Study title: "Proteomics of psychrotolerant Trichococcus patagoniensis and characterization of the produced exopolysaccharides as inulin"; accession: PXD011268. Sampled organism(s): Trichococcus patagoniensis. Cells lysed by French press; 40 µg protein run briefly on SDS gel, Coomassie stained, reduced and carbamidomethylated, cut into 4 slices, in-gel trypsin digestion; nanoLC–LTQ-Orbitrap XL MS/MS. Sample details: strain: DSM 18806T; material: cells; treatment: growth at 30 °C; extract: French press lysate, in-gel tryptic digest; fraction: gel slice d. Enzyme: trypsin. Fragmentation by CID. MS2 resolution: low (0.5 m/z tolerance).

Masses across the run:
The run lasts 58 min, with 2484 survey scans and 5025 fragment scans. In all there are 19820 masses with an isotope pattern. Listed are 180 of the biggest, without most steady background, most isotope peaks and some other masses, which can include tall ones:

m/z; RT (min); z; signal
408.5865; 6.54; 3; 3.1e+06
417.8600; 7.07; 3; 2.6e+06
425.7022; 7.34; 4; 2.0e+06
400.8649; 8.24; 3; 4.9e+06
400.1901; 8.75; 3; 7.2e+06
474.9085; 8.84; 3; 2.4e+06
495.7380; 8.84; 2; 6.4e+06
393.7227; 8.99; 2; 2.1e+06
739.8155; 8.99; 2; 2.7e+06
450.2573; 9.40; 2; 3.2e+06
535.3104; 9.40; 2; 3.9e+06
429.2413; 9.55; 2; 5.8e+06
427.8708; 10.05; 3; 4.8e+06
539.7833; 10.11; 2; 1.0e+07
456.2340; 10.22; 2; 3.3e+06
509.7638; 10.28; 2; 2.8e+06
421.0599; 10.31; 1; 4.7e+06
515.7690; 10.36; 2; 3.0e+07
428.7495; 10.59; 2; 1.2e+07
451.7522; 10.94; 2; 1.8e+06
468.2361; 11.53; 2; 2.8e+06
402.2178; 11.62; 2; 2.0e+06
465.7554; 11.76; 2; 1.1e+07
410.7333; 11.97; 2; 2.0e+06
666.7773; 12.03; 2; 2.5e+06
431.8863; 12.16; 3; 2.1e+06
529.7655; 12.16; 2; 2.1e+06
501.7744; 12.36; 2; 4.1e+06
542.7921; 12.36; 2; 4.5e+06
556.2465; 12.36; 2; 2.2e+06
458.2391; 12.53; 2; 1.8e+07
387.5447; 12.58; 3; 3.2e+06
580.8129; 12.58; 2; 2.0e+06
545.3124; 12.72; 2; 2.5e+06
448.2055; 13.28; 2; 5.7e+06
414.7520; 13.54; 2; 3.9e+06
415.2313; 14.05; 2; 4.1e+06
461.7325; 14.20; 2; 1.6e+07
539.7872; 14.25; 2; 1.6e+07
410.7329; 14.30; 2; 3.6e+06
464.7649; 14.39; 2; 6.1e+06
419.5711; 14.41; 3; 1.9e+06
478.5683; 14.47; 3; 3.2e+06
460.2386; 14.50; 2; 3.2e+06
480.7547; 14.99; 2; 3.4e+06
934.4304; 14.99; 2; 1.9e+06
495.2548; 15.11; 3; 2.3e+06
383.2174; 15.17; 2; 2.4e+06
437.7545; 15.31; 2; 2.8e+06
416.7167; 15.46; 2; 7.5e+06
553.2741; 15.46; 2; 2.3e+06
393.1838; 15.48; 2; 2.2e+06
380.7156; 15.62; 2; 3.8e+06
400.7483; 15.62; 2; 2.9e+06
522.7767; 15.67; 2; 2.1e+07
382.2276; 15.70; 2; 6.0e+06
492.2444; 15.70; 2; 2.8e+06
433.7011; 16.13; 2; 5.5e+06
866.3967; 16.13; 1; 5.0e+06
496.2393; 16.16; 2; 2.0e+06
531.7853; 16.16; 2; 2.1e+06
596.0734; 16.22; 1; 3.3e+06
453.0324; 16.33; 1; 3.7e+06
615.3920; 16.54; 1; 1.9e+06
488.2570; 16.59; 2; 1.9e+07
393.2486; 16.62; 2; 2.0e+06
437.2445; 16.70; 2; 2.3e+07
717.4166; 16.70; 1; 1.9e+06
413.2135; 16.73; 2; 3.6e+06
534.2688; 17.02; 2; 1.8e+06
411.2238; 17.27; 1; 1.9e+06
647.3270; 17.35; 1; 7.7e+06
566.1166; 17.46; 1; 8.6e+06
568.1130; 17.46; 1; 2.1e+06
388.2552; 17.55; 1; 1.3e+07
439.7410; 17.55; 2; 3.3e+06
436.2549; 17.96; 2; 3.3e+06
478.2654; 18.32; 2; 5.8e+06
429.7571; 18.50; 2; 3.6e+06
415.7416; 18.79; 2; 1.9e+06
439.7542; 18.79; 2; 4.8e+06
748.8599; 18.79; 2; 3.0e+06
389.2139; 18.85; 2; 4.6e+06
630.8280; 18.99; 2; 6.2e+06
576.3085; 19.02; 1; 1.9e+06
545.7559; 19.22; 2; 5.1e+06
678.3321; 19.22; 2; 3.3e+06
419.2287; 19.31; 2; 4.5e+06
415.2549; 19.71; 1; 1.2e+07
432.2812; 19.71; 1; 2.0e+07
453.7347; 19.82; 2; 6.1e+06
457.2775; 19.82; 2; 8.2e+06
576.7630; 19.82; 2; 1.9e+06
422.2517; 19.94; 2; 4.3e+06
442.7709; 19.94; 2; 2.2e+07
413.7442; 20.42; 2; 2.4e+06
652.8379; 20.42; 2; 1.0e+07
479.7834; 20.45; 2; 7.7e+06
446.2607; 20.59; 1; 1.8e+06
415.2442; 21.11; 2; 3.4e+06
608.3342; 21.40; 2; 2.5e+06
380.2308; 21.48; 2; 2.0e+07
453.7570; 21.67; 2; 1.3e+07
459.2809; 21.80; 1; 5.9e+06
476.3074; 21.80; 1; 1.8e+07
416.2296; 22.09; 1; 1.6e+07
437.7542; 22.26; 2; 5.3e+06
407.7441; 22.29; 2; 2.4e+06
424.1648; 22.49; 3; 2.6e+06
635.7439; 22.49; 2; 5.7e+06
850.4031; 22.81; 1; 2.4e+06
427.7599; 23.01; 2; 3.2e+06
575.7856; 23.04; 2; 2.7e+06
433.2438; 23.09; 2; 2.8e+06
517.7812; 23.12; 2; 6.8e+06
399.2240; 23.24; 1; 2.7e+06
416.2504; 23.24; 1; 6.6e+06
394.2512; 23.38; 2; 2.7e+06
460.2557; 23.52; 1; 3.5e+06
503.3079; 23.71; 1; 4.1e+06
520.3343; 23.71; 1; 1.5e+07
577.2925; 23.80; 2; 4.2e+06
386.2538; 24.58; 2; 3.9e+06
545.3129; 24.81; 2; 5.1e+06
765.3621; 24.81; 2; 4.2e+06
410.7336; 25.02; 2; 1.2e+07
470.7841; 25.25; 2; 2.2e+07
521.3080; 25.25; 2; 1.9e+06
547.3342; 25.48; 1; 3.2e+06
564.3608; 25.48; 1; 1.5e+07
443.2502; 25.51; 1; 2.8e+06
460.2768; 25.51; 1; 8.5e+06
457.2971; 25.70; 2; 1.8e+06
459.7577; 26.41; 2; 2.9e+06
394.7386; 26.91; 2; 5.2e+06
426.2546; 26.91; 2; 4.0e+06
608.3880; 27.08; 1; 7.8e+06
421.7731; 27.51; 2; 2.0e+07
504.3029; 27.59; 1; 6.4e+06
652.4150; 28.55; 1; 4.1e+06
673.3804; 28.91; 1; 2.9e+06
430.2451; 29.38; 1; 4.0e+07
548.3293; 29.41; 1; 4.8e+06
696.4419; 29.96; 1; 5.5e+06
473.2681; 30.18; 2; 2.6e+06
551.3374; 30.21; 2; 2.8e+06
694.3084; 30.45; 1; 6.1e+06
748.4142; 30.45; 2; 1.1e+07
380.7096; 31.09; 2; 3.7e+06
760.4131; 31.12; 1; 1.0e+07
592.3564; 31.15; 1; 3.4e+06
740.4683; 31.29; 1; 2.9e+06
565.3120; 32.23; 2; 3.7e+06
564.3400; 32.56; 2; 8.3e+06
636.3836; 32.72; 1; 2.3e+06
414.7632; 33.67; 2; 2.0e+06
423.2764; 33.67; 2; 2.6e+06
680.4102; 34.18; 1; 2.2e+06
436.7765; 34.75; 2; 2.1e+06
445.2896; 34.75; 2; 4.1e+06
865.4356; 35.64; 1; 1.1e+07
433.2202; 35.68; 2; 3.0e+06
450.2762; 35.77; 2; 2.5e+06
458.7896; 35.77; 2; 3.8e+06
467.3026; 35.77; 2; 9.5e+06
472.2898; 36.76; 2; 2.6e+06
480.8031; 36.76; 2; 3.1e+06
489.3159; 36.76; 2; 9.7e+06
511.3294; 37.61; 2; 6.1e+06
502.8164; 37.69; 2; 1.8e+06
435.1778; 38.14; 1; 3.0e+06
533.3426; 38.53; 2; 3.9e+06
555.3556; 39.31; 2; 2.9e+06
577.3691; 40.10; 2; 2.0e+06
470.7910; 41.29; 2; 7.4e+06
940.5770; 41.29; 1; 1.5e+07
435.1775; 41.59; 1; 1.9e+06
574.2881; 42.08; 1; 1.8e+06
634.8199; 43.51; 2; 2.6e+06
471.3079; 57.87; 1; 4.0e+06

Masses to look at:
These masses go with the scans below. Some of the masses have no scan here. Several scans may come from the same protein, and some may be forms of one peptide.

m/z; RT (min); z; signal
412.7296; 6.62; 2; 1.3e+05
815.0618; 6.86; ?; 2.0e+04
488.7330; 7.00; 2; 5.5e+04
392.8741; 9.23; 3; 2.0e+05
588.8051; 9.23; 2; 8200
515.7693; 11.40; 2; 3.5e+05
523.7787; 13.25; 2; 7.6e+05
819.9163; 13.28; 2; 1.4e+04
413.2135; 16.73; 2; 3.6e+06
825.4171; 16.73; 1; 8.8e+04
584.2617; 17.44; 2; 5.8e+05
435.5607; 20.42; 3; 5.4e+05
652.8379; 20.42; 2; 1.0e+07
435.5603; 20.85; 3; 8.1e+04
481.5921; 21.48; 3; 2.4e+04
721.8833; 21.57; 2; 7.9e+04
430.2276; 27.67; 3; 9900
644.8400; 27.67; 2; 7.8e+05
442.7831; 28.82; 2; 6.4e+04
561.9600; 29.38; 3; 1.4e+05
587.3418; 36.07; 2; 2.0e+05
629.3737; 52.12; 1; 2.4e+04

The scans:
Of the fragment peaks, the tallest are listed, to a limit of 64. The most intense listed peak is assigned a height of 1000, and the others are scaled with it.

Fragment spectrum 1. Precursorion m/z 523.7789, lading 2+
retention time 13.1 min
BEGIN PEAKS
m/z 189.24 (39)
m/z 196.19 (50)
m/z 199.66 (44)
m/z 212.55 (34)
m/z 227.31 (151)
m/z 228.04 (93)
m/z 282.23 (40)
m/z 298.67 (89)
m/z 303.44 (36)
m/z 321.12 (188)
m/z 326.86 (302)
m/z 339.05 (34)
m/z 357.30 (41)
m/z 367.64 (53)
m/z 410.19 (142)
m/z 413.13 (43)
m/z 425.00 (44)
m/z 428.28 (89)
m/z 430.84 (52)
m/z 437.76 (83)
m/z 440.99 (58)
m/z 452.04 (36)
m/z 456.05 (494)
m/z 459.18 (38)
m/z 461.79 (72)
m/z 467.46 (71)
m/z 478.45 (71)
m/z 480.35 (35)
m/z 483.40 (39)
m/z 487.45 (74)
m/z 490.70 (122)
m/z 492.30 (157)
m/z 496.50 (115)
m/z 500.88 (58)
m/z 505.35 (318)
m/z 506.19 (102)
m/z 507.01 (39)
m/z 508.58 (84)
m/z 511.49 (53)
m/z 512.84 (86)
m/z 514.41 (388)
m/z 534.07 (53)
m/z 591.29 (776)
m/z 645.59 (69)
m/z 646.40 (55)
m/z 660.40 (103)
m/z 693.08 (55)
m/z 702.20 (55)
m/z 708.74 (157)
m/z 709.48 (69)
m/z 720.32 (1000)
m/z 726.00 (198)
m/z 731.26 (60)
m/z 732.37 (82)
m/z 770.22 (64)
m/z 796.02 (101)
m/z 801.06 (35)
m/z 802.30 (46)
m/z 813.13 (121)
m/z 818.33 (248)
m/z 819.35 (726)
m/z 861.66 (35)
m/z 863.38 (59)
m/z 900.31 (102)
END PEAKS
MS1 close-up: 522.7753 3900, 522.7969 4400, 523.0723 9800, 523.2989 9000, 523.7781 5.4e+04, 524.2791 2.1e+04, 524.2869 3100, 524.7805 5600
Interpreted peaks:
321.12,y_3+ +SSK
534.07,y_5+ +NV
591.29,y_6+ +G
720.32,y_7+ +E
819.35,y_8+ +V
410.19,y_8++
228.04,b_3+ +GGI
326.86,b_4+ +V
456.05,b_5+ +E
813.13,b_9+
900.31,b_10+ +S
702.20,y_7-H2O+
802.30,y_8-NH3+
514.41,p-H2O++
Ranked matches:
#1 GGIVEGNVSSK (99%)
Source protein: Large ribosomal subunit protein uL10 (rplJ, A0A2T5IJD6)

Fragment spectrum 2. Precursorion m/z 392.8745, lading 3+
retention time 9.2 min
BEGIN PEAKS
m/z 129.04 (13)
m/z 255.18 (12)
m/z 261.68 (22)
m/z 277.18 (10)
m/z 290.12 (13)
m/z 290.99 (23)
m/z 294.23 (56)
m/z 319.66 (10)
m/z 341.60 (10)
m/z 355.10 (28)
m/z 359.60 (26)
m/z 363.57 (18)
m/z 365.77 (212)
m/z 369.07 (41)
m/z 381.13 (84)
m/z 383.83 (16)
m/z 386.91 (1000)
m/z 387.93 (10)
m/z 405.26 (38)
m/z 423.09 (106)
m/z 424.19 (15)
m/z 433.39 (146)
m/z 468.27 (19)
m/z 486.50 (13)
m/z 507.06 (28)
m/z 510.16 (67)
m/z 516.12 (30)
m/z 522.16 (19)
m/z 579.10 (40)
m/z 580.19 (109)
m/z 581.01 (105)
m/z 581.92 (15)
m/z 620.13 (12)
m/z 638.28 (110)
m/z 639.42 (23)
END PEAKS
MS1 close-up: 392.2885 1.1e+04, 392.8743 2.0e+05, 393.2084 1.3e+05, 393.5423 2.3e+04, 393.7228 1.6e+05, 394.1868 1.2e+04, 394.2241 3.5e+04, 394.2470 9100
Interpreted peaks:
294.23,y_2+ +M[Oxidation]K
423.09,y_3+ +E
261.68,y_4++ +V
579.10,y_5+ +G
510.16,b_4-NH3+
580.19,b_5-H2O+
638.28,b_6-NH3+
433.39,b_8-H2O++
381.13,b_3-NH3+ or y_7-H2O++
386.91,p-H2O+++
424.19,y_3+ isotope
639.42,b_6-NH3+ isotope
Ranked matches:
#1 QLREAGVEM[Oxidation]K (99%)
Source protein: Large ribosomal subunit protein uL10 (rplJ, A0A2T5IJD6)

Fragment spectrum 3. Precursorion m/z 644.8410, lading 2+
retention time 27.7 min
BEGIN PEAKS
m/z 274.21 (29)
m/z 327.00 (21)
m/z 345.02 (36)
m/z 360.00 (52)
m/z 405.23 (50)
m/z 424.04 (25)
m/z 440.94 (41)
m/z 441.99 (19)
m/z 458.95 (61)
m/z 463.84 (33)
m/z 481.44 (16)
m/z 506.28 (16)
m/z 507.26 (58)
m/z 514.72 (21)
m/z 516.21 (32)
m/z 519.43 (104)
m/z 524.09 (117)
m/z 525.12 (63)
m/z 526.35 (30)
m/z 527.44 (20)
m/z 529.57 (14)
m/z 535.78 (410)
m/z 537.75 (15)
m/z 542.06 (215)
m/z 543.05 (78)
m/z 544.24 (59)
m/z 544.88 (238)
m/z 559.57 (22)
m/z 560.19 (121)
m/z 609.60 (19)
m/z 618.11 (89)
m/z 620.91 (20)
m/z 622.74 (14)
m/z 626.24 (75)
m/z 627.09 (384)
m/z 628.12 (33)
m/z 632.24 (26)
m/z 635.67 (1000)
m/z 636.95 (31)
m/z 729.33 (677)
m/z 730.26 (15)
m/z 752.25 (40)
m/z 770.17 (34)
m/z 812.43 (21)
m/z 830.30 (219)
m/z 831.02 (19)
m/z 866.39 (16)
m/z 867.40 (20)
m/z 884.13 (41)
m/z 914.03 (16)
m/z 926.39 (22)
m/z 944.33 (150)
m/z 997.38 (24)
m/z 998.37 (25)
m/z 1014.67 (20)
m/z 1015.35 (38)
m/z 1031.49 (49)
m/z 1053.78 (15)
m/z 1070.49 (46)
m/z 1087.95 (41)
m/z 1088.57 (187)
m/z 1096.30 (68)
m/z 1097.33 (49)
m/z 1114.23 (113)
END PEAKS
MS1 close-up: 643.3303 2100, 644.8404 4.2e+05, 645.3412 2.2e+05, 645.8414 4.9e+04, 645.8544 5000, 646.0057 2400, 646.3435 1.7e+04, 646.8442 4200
Interpreted peaks:
274.21,y_2+ +VR
405.23,y_3+ +M
519.43,y_4+ +N
632.24,y_5+ +I
729.33,y_6+ +P
830.30,y_7+ +T
944.33,y_8+ +N
1031.49,y_9+ +S
516.21,y_9++
1088.57,y_10+ +G
544.88,y_10++
345.02,b_4+
560.19,b_6+ +NT
1015.35,b_10+
1114.23,b_11+ +V
812.43,y_7-H2O+
926.39,y_8-H2O+
1070.49,y_10-H2O+
535.78,y_10-H2O++
327.00,b_4-H2O+
542.06,b_6-H2O+
752.25,b_8-H2O+
866.39,b_9-H2O+
867.40,b_9-NH3+
997.38,b_10-H2O+
998.37,b_10-NH3+
635.67,p-H2O++
730.26,y_6+ isotope
Ranked matches:
#1 SLGSNTPINMVR (99%)
Source protein: Small ribosomal subunit protein uS5 (rpsE, A0A2T5IP79)

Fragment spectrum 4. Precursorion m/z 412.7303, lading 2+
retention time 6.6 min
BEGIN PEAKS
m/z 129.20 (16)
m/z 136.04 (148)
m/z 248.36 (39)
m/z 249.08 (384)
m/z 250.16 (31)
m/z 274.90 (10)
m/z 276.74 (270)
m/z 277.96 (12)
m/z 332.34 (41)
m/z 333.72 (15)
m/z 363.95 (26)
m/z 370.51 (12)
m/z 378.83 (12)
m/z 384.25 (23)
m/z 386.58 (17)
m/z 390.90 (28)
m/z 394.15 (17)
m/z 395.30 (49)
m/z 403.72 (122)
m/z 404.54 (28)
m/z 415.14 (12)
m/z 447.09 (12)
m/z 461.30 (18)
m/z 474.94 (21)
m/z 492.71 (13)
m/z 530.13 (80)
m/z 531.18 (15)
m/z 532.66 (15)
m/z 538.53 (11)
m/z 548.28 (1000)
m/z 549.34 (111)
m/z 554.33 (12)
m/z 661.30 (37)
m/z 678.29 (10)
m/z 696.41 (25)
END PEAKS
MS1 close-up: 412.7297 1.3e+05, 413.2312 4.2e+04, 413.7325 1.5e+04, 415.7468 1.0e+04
Interpreted peaks:
332.34,y_3+ +KGK
548.28,y_5+ +SE
363.95,b_3+ +YIS
530.13,y_5-H2O+
249.08,a_2+
403.72,p-H2O++
549.34,y_5+ isotope
Ranked matches:
#1 YISEKGK (80%)
#2 other (20%)
Source protein: Small ribosomal subunit protein bS18 (rpsR, A0A2T5III7), if the peptide is right

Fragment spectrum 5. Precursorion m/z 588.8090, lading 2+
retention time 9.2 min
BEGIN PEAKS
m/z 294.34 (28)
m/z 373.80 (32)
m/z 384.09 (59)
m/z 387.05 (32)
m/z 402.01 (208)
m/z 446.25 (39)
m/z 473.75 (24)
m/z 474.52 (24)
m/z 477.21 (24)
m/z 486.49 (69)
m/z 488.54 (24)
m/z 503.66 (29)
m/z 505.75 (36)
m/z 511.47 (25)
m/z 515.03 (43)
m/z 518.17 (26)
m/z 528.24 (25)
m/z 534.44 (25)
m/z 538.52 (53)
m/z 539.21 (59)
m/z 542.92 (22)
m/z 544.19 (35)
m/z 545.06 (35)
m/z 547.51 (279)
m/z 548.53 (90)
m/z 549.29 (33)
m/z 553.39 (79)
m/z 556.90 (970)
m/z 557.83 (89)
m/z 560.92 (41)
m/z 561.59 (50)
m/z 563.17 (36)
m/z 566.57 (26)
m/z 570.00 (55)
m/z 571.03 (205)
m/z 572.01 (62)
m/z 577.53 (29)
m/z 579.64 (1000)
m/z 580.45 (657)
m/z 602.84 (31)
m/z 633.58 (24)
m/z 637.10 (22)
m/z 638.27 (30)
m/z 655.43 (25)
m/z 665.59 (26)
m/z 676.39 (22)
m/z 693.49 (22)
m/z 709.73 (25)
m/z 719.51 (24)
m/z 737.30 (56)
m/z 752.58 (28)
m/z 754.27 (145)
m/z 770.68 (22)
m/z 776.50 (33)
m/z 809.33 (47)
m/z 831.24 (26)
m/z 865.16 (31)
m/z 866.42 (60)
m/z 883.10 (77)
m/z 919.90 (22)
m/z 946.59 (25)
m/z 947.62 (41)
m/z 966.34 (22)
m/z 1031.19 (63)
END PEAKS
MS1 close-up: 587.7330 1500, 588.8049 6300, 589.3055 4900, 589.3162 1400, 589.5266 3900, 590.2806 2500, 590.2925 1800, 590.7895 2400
Interpreted peaks:
754.27,b_7+
638.27,b_6-NH3+
737.30,b_7-NH3+
866.42,b_8-NH3+
579.64,p-H2O++
Ranked matches:
#1 QLREAGVEM[Oxidation]K (85%)
#2 other (15%)
Source protein: Large ribosomal subunit protein uL10 (rplJ, A0A2T5IJD6)

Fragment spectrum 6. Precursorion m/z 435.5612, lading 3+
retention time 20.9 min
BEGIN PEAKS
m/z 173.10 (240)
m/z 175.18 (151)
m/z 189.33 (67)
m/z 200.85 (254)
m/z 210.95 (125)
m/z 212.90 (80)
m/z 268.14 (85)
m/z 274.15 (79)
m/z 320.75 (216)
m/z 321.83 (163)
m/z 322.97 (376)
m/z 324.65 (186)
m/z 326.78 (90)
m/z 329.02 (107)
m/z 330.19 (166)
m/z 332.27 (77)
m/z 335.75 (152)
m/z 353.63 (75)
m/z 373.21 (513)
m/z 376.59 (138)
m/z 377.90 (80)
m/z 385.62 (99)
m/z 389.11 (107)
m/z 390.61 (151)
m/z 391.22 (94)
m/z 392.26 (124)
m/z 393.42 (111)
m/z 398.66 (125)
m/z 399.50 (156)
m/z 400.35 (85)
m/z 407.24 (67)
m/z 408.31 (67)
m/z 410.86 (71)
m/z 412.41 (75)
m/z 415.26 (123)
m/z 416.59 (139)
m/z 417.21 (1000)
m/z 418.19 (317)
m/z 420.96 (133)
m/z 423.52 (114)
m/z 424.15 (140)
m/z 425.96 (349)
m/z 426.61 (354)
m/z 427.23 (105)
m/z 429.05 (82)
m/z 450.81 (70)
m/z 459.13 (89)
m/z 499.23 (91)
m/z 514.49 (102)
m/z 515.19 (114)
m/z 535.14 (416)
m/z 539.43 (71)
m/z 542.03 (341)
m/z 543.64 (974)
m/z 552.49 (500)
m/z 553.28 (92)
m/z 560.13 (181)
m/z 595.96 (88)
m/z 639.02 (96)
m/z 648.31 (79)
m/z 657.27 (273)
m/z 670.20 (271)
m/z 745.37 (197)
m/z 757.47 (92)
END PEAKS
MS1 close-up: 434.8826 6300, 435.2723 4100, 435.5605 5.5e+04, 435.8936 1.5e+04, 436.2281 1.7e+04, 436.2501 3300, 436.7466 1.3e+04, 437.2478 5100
Compared with scan 3, the neutral mass is about 15.99 Da heavier. The peaks in common include scan 3's b_6+ and y_2+. Moved by the same mass, divided by the ion's charge: that scan's y_3+ to 420.96, y_4+ to 535.14, y_5+ to 648.31, y_6+ to 745.37, y_10++ to 552.49.
Interpreted peaks:
175.18,y_1+ +R
274.15,y_2+ +V
420.96,y_3+ +M[Oxidation]
535.14,y_4+ +N
648.31,y_5+ +I
745.37,y_6+ +P
373.21,y_6++
552.49,y_10++
459.13,b_5+
560.13,b_6+ +T
657.27,b_7+ +P
329.02,b_7++
385.62,b_8++ +I
173.10,a_2+ or b_4++
Ranked matches:
#1 SLGSNTPINM[Oxidation]VR (99%)
Source protein: Small ribosomal subunit protein uS5 (rpsE, A0A2T5IP79)

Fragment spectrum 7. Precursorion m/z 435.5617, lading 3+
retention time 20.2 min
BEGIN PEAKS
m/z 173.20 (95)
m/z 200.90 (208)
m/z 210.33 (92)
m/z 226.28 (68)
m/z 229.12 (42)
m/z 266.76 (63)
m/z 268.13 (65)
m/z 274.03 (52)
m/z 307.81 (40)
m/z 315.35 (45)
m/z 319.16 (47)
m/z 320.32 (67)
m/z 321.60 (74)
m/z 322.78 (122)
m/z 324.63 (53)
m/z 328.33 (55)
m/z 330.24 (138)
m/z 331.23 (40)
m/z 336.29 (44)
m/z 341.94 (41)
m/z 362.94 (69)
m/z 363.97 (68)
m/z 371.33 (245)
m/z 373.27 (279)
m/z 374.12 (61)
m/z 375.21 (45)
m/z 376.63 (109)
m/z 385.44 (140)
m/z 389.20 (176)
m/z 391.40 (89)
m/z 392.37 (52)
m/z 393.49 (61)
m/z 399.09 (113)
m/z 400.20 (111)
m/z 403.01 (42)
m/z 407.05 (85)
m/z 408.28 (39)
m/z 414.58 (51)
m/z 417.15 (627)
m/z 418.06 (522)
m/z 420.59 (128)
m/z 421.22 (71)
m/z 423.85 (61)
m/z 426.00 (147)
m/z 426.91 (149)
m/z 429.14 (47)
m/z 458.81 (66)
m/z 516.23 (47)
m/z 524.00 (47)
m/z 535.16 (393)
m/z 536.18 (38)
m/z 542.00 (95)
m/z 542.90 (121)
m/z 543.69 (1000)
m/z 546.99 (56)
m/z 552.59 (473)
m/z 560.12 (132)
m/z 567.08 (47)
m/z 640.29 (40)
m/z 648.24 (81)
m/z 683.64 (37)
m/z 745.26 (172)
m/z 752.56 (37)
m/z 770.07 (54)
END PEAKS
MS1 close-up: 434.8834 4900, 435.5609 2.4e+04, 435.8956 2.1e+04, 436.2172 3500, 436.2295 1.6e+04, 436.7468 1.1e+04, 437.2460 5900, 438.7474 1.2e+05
The same precursor as scan 6. The peaks in common include that scan's b_8++, y_2+, y_3+, y_4+, y_5+, y_6+, y_6++ and y_10++.
Interpreted peaks:
274.03,y_2+ +VR
421.22,y_3+ +M[Oxidation]
535.16,y_4+ +N
648.24,y_5+ +I
745.26,y_6+ +P
373.27,y_6++
423.85,y_7++ +T
552.59,y_10++ +GSN
200.90,b_2+ +SL
560.12,b_6+
385.44,b_8++ +PI
543.69,y_10-H2O++
376.63,b_8-H2O++
536.18,y_4+ isotope
Ranked matches:
#1 SLGSNTPINM[Oxidation]VR (99%)
Source protein: Small ribosomal subunit protein uS5 (rpsE, A0A2T5IP79)

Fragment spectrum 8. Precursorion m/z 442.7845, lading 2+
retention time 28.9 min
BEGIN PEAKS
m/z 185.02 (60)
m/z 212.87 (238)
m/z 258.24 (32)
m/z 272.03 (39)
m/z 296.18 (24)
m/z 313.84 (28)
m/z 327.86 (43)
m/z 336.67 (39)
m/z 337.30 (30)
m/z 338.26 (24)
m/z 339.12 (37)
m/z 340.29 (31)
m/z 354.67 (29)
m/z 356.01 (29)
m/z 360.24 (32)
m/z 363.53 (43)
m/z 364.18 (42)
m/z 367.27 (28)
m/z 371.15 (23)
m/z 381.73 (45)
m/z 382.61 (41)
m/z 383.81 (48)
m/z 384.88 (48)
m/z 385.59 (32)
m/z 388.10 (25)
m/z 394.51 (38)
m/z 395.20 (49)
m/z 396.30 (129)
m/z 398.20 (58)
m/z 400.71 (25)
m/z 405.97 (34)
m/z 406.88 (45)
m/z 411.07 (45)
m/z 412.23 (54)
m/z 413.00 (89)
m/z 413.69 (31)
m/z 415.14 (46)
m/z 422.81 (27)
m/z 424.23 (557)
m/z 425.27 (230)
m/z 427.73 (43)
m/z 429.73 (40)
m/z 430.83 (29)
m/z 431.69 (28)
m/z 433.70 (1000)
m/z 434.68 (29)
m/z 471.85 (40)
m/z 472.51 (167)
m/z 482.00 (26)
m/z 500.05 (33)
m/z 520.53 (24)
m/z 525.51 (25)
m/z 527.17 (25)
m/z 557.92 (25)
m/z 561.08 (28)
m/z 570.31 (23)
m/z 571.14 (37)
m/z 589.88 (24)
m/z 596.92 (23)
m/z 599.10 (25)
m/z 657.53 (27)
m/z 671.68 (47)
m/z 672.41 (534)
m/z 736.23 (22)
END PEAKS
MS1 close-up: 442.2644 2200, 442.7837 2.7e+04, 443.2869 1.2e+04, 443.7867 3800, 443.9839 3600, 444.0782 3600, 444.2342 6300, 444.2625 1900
Interpreted peaks:
272.03,y_2+ +PR
571.14,y_5+ +VSL
672.41,y_6+ +T
212.87,b_2+ +LV
413.00,b_4+ +TV
500.05,b_5+ +S
185.02,a_2+
433.70,p-H2O++
Ranked matches:
#1 LVTVSLPR (95%)
Source protein: Large ribosomal subunit protein uL5 (rplE, A0A2T5IP92)

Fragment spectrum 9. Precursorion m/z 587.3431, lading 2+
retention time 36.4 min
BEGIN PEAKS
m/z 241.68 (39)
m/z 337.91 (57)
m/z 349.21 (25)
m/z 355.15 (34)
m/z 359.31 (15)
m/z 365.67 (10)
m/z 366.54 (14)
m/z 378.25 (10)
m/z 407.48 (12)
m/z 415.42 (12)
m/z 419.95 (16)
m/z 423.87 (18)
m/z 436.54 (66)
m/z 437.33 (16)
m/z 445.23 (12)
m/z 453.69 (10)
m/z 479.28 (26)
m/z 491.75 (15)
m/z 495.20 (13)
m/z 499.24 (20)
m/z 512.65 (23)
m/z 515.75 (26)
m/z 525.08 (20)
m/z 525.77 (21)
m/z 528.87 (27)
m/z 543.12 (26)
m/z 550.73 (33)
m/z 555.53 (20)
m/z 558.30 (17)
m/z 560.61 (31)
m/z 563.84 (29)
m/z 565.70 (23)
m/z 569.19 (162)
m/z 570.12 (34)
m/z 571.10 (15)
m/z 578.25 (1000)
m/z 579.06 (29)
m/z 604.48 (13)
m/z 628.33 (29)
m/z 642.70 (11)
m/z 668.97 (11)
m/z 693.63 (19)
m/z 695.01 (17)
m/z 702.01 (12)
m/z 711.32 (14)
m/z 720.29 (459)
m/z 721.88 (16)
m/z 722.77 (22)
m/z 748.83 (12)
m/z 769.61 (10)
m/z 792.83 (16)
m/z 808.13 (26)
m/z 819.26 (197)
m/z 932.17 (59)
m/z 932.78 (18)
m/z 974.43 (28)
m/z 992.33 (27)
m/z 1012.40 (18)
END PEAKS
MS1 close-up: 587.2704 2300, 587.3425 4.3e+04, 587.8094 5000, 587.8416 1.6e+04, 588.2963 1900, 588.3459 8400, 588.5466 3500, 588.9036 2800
Interpreted peaks:
349.21,y_3+ +TTK
720.29,y_6+ +EEL
819.26,y_7+ +V
355.15,b_3+ +QLL
337.91,b_3-NH3+
578.25,p-H2O++
Ranked matches:
#1 QLLVEELTTK (90%)
Source protein: Large ribosomal subunit protein uL10 (rplJ, A0A2T5IJD6)

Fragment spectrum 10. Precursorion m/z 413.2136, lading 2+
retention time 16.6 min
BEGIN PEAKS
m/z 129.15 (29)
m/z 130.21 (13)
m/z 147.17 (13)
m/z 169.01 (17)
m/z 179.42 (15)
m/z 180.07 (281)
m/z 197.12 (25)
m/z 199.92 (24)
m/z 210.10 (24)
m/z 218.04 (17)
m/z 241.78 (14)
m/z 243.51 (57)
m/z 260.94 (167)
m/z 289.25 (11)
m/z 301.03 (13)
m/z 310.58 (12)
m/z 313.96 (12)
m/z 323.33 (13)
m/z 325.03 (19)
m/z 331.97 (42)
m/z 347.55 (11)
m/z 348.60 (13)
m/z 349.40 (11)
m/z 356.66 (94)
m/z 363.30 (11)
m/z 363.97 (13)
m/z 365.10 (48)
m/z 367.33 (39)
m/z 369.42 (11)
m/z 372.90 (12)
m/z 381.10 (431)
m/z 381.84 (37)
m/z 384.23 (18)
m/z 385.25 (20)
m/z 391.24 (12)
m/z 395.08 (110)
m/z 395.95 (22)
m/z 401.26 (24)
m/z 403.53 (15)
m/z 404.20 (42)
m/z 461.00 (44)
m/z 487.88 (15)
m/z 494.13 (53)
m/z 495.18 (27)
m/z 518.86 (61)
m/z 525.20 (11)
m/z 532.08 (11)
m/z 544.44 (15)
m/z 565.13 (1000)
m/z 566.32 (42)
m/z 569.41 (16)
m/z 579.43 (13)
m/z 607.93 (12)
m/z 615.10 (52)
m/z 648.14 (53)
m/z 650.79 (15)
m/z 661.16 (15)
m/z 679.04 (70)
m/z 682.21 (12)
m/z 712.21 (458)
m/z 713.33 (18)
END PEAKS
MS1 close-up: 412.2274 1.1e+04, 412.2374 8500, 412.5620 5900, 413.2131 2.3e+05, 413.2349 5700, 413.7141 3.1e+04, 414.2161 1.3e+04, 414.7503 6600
Interpreted peaks:
365.10,y_3+ +FAK
494.13,y_4+ +E
565.13,y_5+ +A
712.21,y_6+ +M[Oxidation]
356.66,y_6++
260.94,b_2+ +IM[Oxidation]
331.97,b_3+ +A
461.00,b_4+ +E
679.04,b_6+ +FA
199.92,y_2-H2O+
404.20,p-H2O++
566.32,y_5+ isotope
713.33,y_6+ isotope
Ranked matches:
#1 IM[Oxidation]AEFAK (99%)
Source protein: Large ribosomal subunit protein uL10 (rplJ, A0A2T5IJD6)

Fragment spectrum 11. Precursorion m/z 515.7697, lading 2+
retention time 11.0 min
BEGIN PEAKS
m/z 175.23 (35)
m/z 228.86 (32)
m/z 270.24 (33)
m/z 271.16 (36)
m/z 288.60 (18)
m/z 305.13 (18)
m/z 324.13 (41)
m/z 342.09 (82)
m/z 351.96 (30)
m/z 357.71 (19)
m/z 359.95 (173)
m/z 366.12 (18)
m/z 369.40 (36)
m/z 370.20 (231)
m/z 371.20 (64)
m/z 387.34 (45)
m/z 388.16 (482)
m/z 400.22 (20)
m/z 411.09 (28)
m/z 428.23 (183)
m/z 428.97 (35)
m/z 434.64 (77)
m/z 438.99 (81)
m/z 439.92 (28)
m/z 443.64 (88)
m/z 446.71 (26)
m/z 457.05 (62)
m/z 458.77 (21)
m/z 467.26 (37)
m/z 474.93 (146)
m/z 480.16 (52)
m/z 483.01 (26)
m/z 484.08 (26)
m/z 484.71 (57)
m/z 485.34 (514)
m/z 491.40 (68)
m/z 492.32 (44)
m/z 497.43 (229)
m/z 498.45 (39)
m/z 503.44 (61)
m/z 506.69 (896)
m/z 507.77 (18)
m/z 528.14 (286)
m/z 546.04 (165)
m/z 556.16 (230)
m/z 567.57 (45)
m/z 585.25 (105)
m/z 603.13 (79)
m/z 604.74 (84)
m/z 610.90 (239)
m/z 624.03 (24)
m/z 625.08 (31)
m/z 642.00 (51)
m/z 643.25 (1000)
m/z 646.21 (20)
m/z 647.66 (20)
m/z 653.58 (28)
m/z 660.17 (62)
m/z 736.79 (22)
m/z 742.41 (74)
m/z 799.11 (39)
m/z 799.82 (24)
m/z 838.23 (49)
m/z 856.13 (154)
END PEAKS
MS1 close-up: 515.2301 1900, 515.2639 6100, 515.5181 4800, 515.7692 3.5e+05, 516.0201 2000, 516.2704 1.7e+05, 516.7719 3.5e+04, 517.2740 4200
Interpreted peaks:
428.23,y_4+
485.34,y_5+ +G
556.16,y_6+ +A
643.25,y_7+ +S
742.41,y_8+ +V
443.64,y_10++ +SG
388.16,b_5+
474.93,b_6+ +S
546.04,b_7+ +A
603.13,b_8+ +G
660.17,b_9+ +G
856.13,b_11+ +PV
411.09,y_4-NH3+
467.26,y_5-H2O+
271.16,b_4-H2O+
370.20,b_5-H2O+
457.05,b_6-H2O+
528.14,b_7-H2O+
585.25,b_8-H2O+
838.23,b_11-H2O+
359.95,a_5+
506.69,p-H2O++
Ranked matches:
#1 SGSGVSAGGPVR (99%)
Source protein: Small ribosomal subunit protein uS5 (rpsE, A0A2T5IP79)

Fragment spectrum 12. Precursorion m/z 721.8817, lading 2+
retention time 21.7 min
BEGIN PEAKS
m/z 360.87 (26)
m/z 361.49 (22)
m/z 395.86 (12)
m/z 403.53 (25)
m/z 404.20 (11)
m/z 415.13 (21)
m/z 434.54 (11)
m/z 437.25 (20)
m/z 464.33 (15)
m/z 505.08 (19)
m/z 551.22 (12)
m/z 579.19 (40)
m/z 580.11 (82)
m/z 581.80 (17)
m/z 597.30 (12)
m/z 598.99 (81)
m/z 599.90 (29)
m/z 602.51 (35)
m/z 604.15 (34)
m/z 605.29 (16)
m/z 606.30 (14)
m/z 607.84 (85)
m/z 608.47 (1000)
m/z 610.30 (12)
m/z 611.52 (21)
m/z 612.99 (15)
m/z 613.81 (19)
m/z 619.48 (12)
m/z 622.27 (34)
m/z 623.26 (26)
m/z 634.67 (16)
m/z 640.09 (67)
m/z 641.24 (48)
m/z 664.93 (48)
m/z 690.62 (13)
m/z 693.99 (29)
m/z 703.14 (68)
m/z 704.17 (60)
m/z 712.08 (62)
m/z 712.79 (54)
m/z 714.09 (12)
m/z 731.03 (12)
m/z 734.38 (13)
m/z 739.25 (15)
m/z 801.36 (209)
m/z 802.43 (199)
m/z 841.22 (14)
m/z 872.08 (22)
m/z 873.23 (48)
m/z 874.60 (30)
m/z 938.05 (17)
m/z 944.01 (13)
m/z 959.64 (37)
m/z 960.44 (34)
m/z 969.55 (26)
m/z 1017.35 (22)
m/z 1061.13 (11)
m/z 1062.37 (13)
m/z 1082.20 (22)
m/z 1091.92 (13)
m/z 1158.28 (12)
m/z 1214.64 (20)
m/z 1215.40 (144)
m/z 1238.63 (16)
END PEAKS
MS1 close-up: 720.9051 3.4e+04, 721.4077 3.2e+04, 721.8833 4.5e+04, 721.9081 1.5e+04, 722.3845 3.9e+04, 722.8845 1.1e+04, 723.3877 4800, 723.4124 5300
Interpreted peaks:
602.51,y_5+
1017.35,y_9+
1215.40,y_11+ +PT
608.47,y_11++
664.93,y_12++ +I
969.55,b_9+
712.79,p-H2O++
Ranked matches:
#1 NIPTSQAEQISVR (90%)
Source protein: Bifunctional protein PyrR (pyrR, A0A2T5IL20)

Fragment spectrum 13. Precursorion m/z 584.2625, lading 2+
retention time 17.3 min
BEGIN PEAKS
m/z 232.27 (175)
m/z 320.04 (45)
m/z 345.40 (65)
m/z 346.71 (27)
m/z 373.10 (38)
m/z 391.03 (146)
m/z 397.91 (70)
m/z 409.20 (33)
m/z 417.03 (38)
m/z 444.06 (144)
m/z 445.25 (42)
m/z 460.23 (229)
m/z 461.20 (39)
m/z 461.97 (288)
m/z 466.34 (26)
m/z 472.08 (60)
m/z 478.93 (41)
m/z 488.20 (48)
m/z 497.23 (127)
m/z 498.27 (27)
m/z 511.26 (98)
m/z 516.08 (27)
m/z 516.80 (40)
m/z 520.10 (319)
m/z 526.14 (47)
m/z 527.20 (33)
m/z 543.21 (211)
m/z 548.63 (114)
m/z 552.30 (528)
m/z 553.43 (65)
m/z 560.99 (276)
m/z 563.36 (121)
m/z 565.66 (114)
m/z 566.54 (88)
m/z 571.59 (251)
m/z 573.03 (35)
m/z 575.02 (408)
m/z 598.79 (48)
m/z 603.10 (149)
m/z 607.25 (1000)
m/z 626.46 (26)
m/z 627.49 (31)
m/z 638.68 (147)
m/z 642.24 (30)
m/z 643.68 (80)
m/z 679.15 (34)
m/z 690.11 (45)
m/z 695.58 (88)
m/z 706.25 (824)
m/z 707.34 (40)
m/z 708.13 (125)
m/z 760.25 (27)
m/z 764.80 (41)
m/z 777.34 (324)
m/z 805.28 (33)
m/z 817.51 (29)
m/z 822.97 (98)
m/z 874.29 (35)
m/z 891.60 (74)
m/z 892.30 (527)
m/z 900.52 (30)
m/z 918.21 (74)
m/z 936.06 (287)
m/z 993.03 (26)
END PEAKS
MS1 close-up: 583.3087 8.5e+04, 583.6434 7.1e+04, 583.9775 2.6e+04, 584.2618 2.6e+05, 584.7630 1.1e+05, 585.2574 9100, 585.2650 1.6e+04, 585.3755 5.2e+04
Interpreted peaks:
232.27,y_2+ +GR
460.23,y_4+ +DL
607.25,y_5+ +M[Oxidation]
706.25,y_6+ +V
777.34,y_7+ +A
892.30,y_8+ +D
520.10,y_9++ +M[Oxidation]
548.63,y_10++ +G
391.03,b_4+
461.97,b_5+ +A
560.99,b_6+ +V
708.13,b_7+ +M[Oxidation]
822.97,b_8+ +D
936.06,b_9+ +L
760.25,y_7-NH3+
874.29,y_8-H2O+
511.26,y_9-H2O++
373.10,b_4-H2O+
444.06,b_5-H2O+
543.21,b_6-H2O+
690.11,b_7-H2O+
805.28,b_8-H2O+
918.21,b_9-H2O+
575.02,p-H2O++
445.25,b_5-H2O+ isotope
461.20,y_4+ isotope
707.34,y_6+ isotope
Ranked matches:
#1 AGM[Oxidation]DAVM[Oxidation]DLGR (99%)
Source protein: Bifunctional protein PyrR (pyrR, A0A2T5IL20)

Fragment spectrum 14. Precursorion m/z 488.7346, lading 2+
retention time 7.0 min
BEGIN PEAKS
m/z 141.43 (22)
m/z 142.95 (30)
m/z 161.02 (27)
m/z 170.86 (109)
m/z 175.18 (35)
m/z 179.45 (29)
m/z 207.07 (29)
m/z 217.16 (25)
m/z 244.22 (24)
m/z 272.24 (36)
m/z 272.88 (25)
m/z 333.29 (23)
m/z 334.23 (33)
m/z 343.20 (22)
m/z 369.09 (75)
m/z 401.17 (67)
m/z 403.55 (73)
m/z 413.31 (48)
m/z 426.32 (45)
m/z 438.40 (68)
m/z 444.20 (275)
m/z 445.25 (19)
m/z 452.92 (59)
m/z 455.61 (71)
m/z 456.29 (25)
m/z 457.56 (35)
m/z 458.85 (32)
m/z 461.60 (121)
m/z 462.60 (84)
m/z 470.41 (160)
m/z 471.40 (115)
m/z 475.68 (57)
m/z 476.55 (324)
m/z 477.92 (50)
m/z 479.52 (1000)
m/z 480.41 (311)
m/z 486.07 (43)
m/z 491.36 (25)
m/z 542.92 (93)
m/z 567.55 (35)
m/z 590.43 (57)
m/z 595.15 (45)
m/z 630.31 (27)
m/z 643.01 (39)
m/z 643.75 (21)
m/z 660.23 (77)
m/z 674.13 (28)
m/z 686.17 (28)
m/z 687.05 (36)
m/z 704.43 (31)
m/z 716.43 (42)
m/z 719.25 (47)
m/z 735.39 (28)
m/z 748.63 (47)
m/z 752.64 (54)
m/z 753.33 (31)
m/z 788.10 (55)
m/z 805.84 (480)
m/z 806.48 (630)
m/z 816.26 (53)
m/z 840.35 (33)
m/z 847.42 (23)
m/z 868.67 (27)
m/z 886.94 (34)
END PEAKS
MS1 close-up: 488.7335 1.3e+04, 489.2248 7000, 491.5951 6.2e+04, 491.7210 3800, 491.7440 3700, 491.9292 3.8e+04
Interpreted peaks:
590.43,y_6+
806.48,y_8+ +SE
630.31,b_6+
272.24,y_3-H2O+
479.52,p-H2O++
Ranked matches:
#1 AVSEKDGEAA (99%)
Source protein: Large ribosomal subunit protein uL10 (rplJ, A0A2T5IJD6)

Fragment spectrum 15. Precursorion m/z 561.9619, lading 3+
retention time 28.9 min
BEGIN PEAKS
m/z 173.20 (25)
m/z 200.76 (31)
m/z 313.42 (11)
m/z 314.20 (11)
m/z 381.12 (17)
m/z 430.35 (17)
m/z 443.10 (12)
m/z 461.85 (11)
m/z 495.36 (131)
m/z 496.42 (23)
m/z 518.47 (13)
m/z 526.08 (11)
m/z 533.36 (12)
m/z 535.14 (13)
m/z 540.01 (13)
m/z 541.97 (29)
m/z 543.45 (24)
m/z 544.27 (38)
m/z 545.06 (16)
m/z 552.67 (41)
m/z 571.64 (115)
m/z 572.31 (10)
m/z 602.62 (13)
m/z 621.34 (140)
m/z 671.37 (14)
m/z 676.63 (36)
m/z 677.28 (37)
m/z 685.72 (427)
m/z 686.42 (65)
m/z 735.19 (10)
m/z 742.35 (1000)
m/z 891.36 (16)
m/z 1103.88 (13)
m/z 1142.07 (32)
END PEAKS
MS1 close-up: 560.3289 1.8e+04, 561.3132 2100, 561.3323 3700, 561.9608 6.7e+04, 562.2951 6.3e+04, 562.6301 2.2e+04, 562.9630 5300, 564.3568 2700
Interpreted peaks:
1142.07,y_10+
571.64,y_10++
621.34,y_11++ +V
685.72,y_12++ +E
742.35,y_13++ +I
495.36,y_13+++
200.76,b_2+ +SL
541.97,b_5+ +IEV
676.63,y_12-H2O++
Ranked matches:
#1 SLIEVPM[Oxidation]SESTIPHK (90%)
Source protein: Small ribosomal subunit protein uS5 (rpsE, A0A2T5IP79)

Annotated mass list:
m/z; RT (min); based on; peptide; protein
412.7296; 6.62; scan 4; YISEKGK (uncertain); rpsR, if the peptide is right
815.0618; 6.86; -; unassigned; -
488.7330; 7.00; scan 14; AVSEKDGEAA; rplJ
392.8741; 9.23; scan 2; QLREAGVEM[Oxidation]K; rplJ
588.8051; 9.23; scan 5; QLREAGVEM[Oxidation]K; rplJ
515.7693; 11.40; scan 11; SGSGVSAGGPVR; rpsE
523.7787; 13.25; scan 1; GGIVEGNVSSK; rplJ
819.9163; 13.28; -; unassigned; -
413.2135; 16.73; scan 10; IM[Oxidation]AEFAK; rplJ
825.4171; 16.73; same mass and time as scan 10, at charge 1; IM[Oxidation]AEFAK; rplJ
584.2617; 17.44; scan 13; AGM[Oxidation]DAVM[Oxidation]DLGR; pyrR
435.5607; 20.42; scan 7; SLGSNTPINM[Oxidation]VR; rpsE
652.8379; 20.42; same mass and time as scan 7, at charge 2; SLGSNTPINM[Oxidation]VR; rpsE
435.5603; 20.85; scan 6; SLGSNTPINM[Oxidation]VR; rpsE
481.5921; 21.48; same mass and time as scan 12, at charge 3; NIPTSQAEQISVR; pyrR
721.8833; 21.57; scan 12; NIPTSQAEQISVR; pyrR
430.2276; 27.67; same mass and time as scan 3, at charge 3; SLGSNTPINMVR; rpsE
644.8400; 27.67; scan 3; SLGSNTPINMVR; rpsE
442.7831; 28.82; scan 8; LVTVSLPR; rplE
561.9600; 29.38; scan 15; SLIEVPM[Oxidation]SESTIPHK; rpsE
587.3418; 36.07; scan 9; QLLVEELTTK; rplJ
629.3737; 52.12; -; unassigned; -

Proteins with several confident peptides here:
- Scans 1, 2, 5, 9, 10 and 14: 5 peptides of Large ribosomal subunit protein uL10 (rplJ, A0A2T5IJD6). These scans cover residues 10-19, 45-54, 96-102, 111-121 and 157-166 of its 166 residues.
- Scans 3, 6, 7, 11 and 15: 3 peptides of Small ribosomal subunit protein uS5 (rpsE, A0A2T5IP79). These scans cover residues 70-84, 101-112 and 127-138 of its 166 residues.
- Scans 12 and 13: 2 peptides of Bifunctional protein PyrR (pyrR, A0A2T5IL20). These scans cover residues 115-125 and 152-164 of its 179 residues.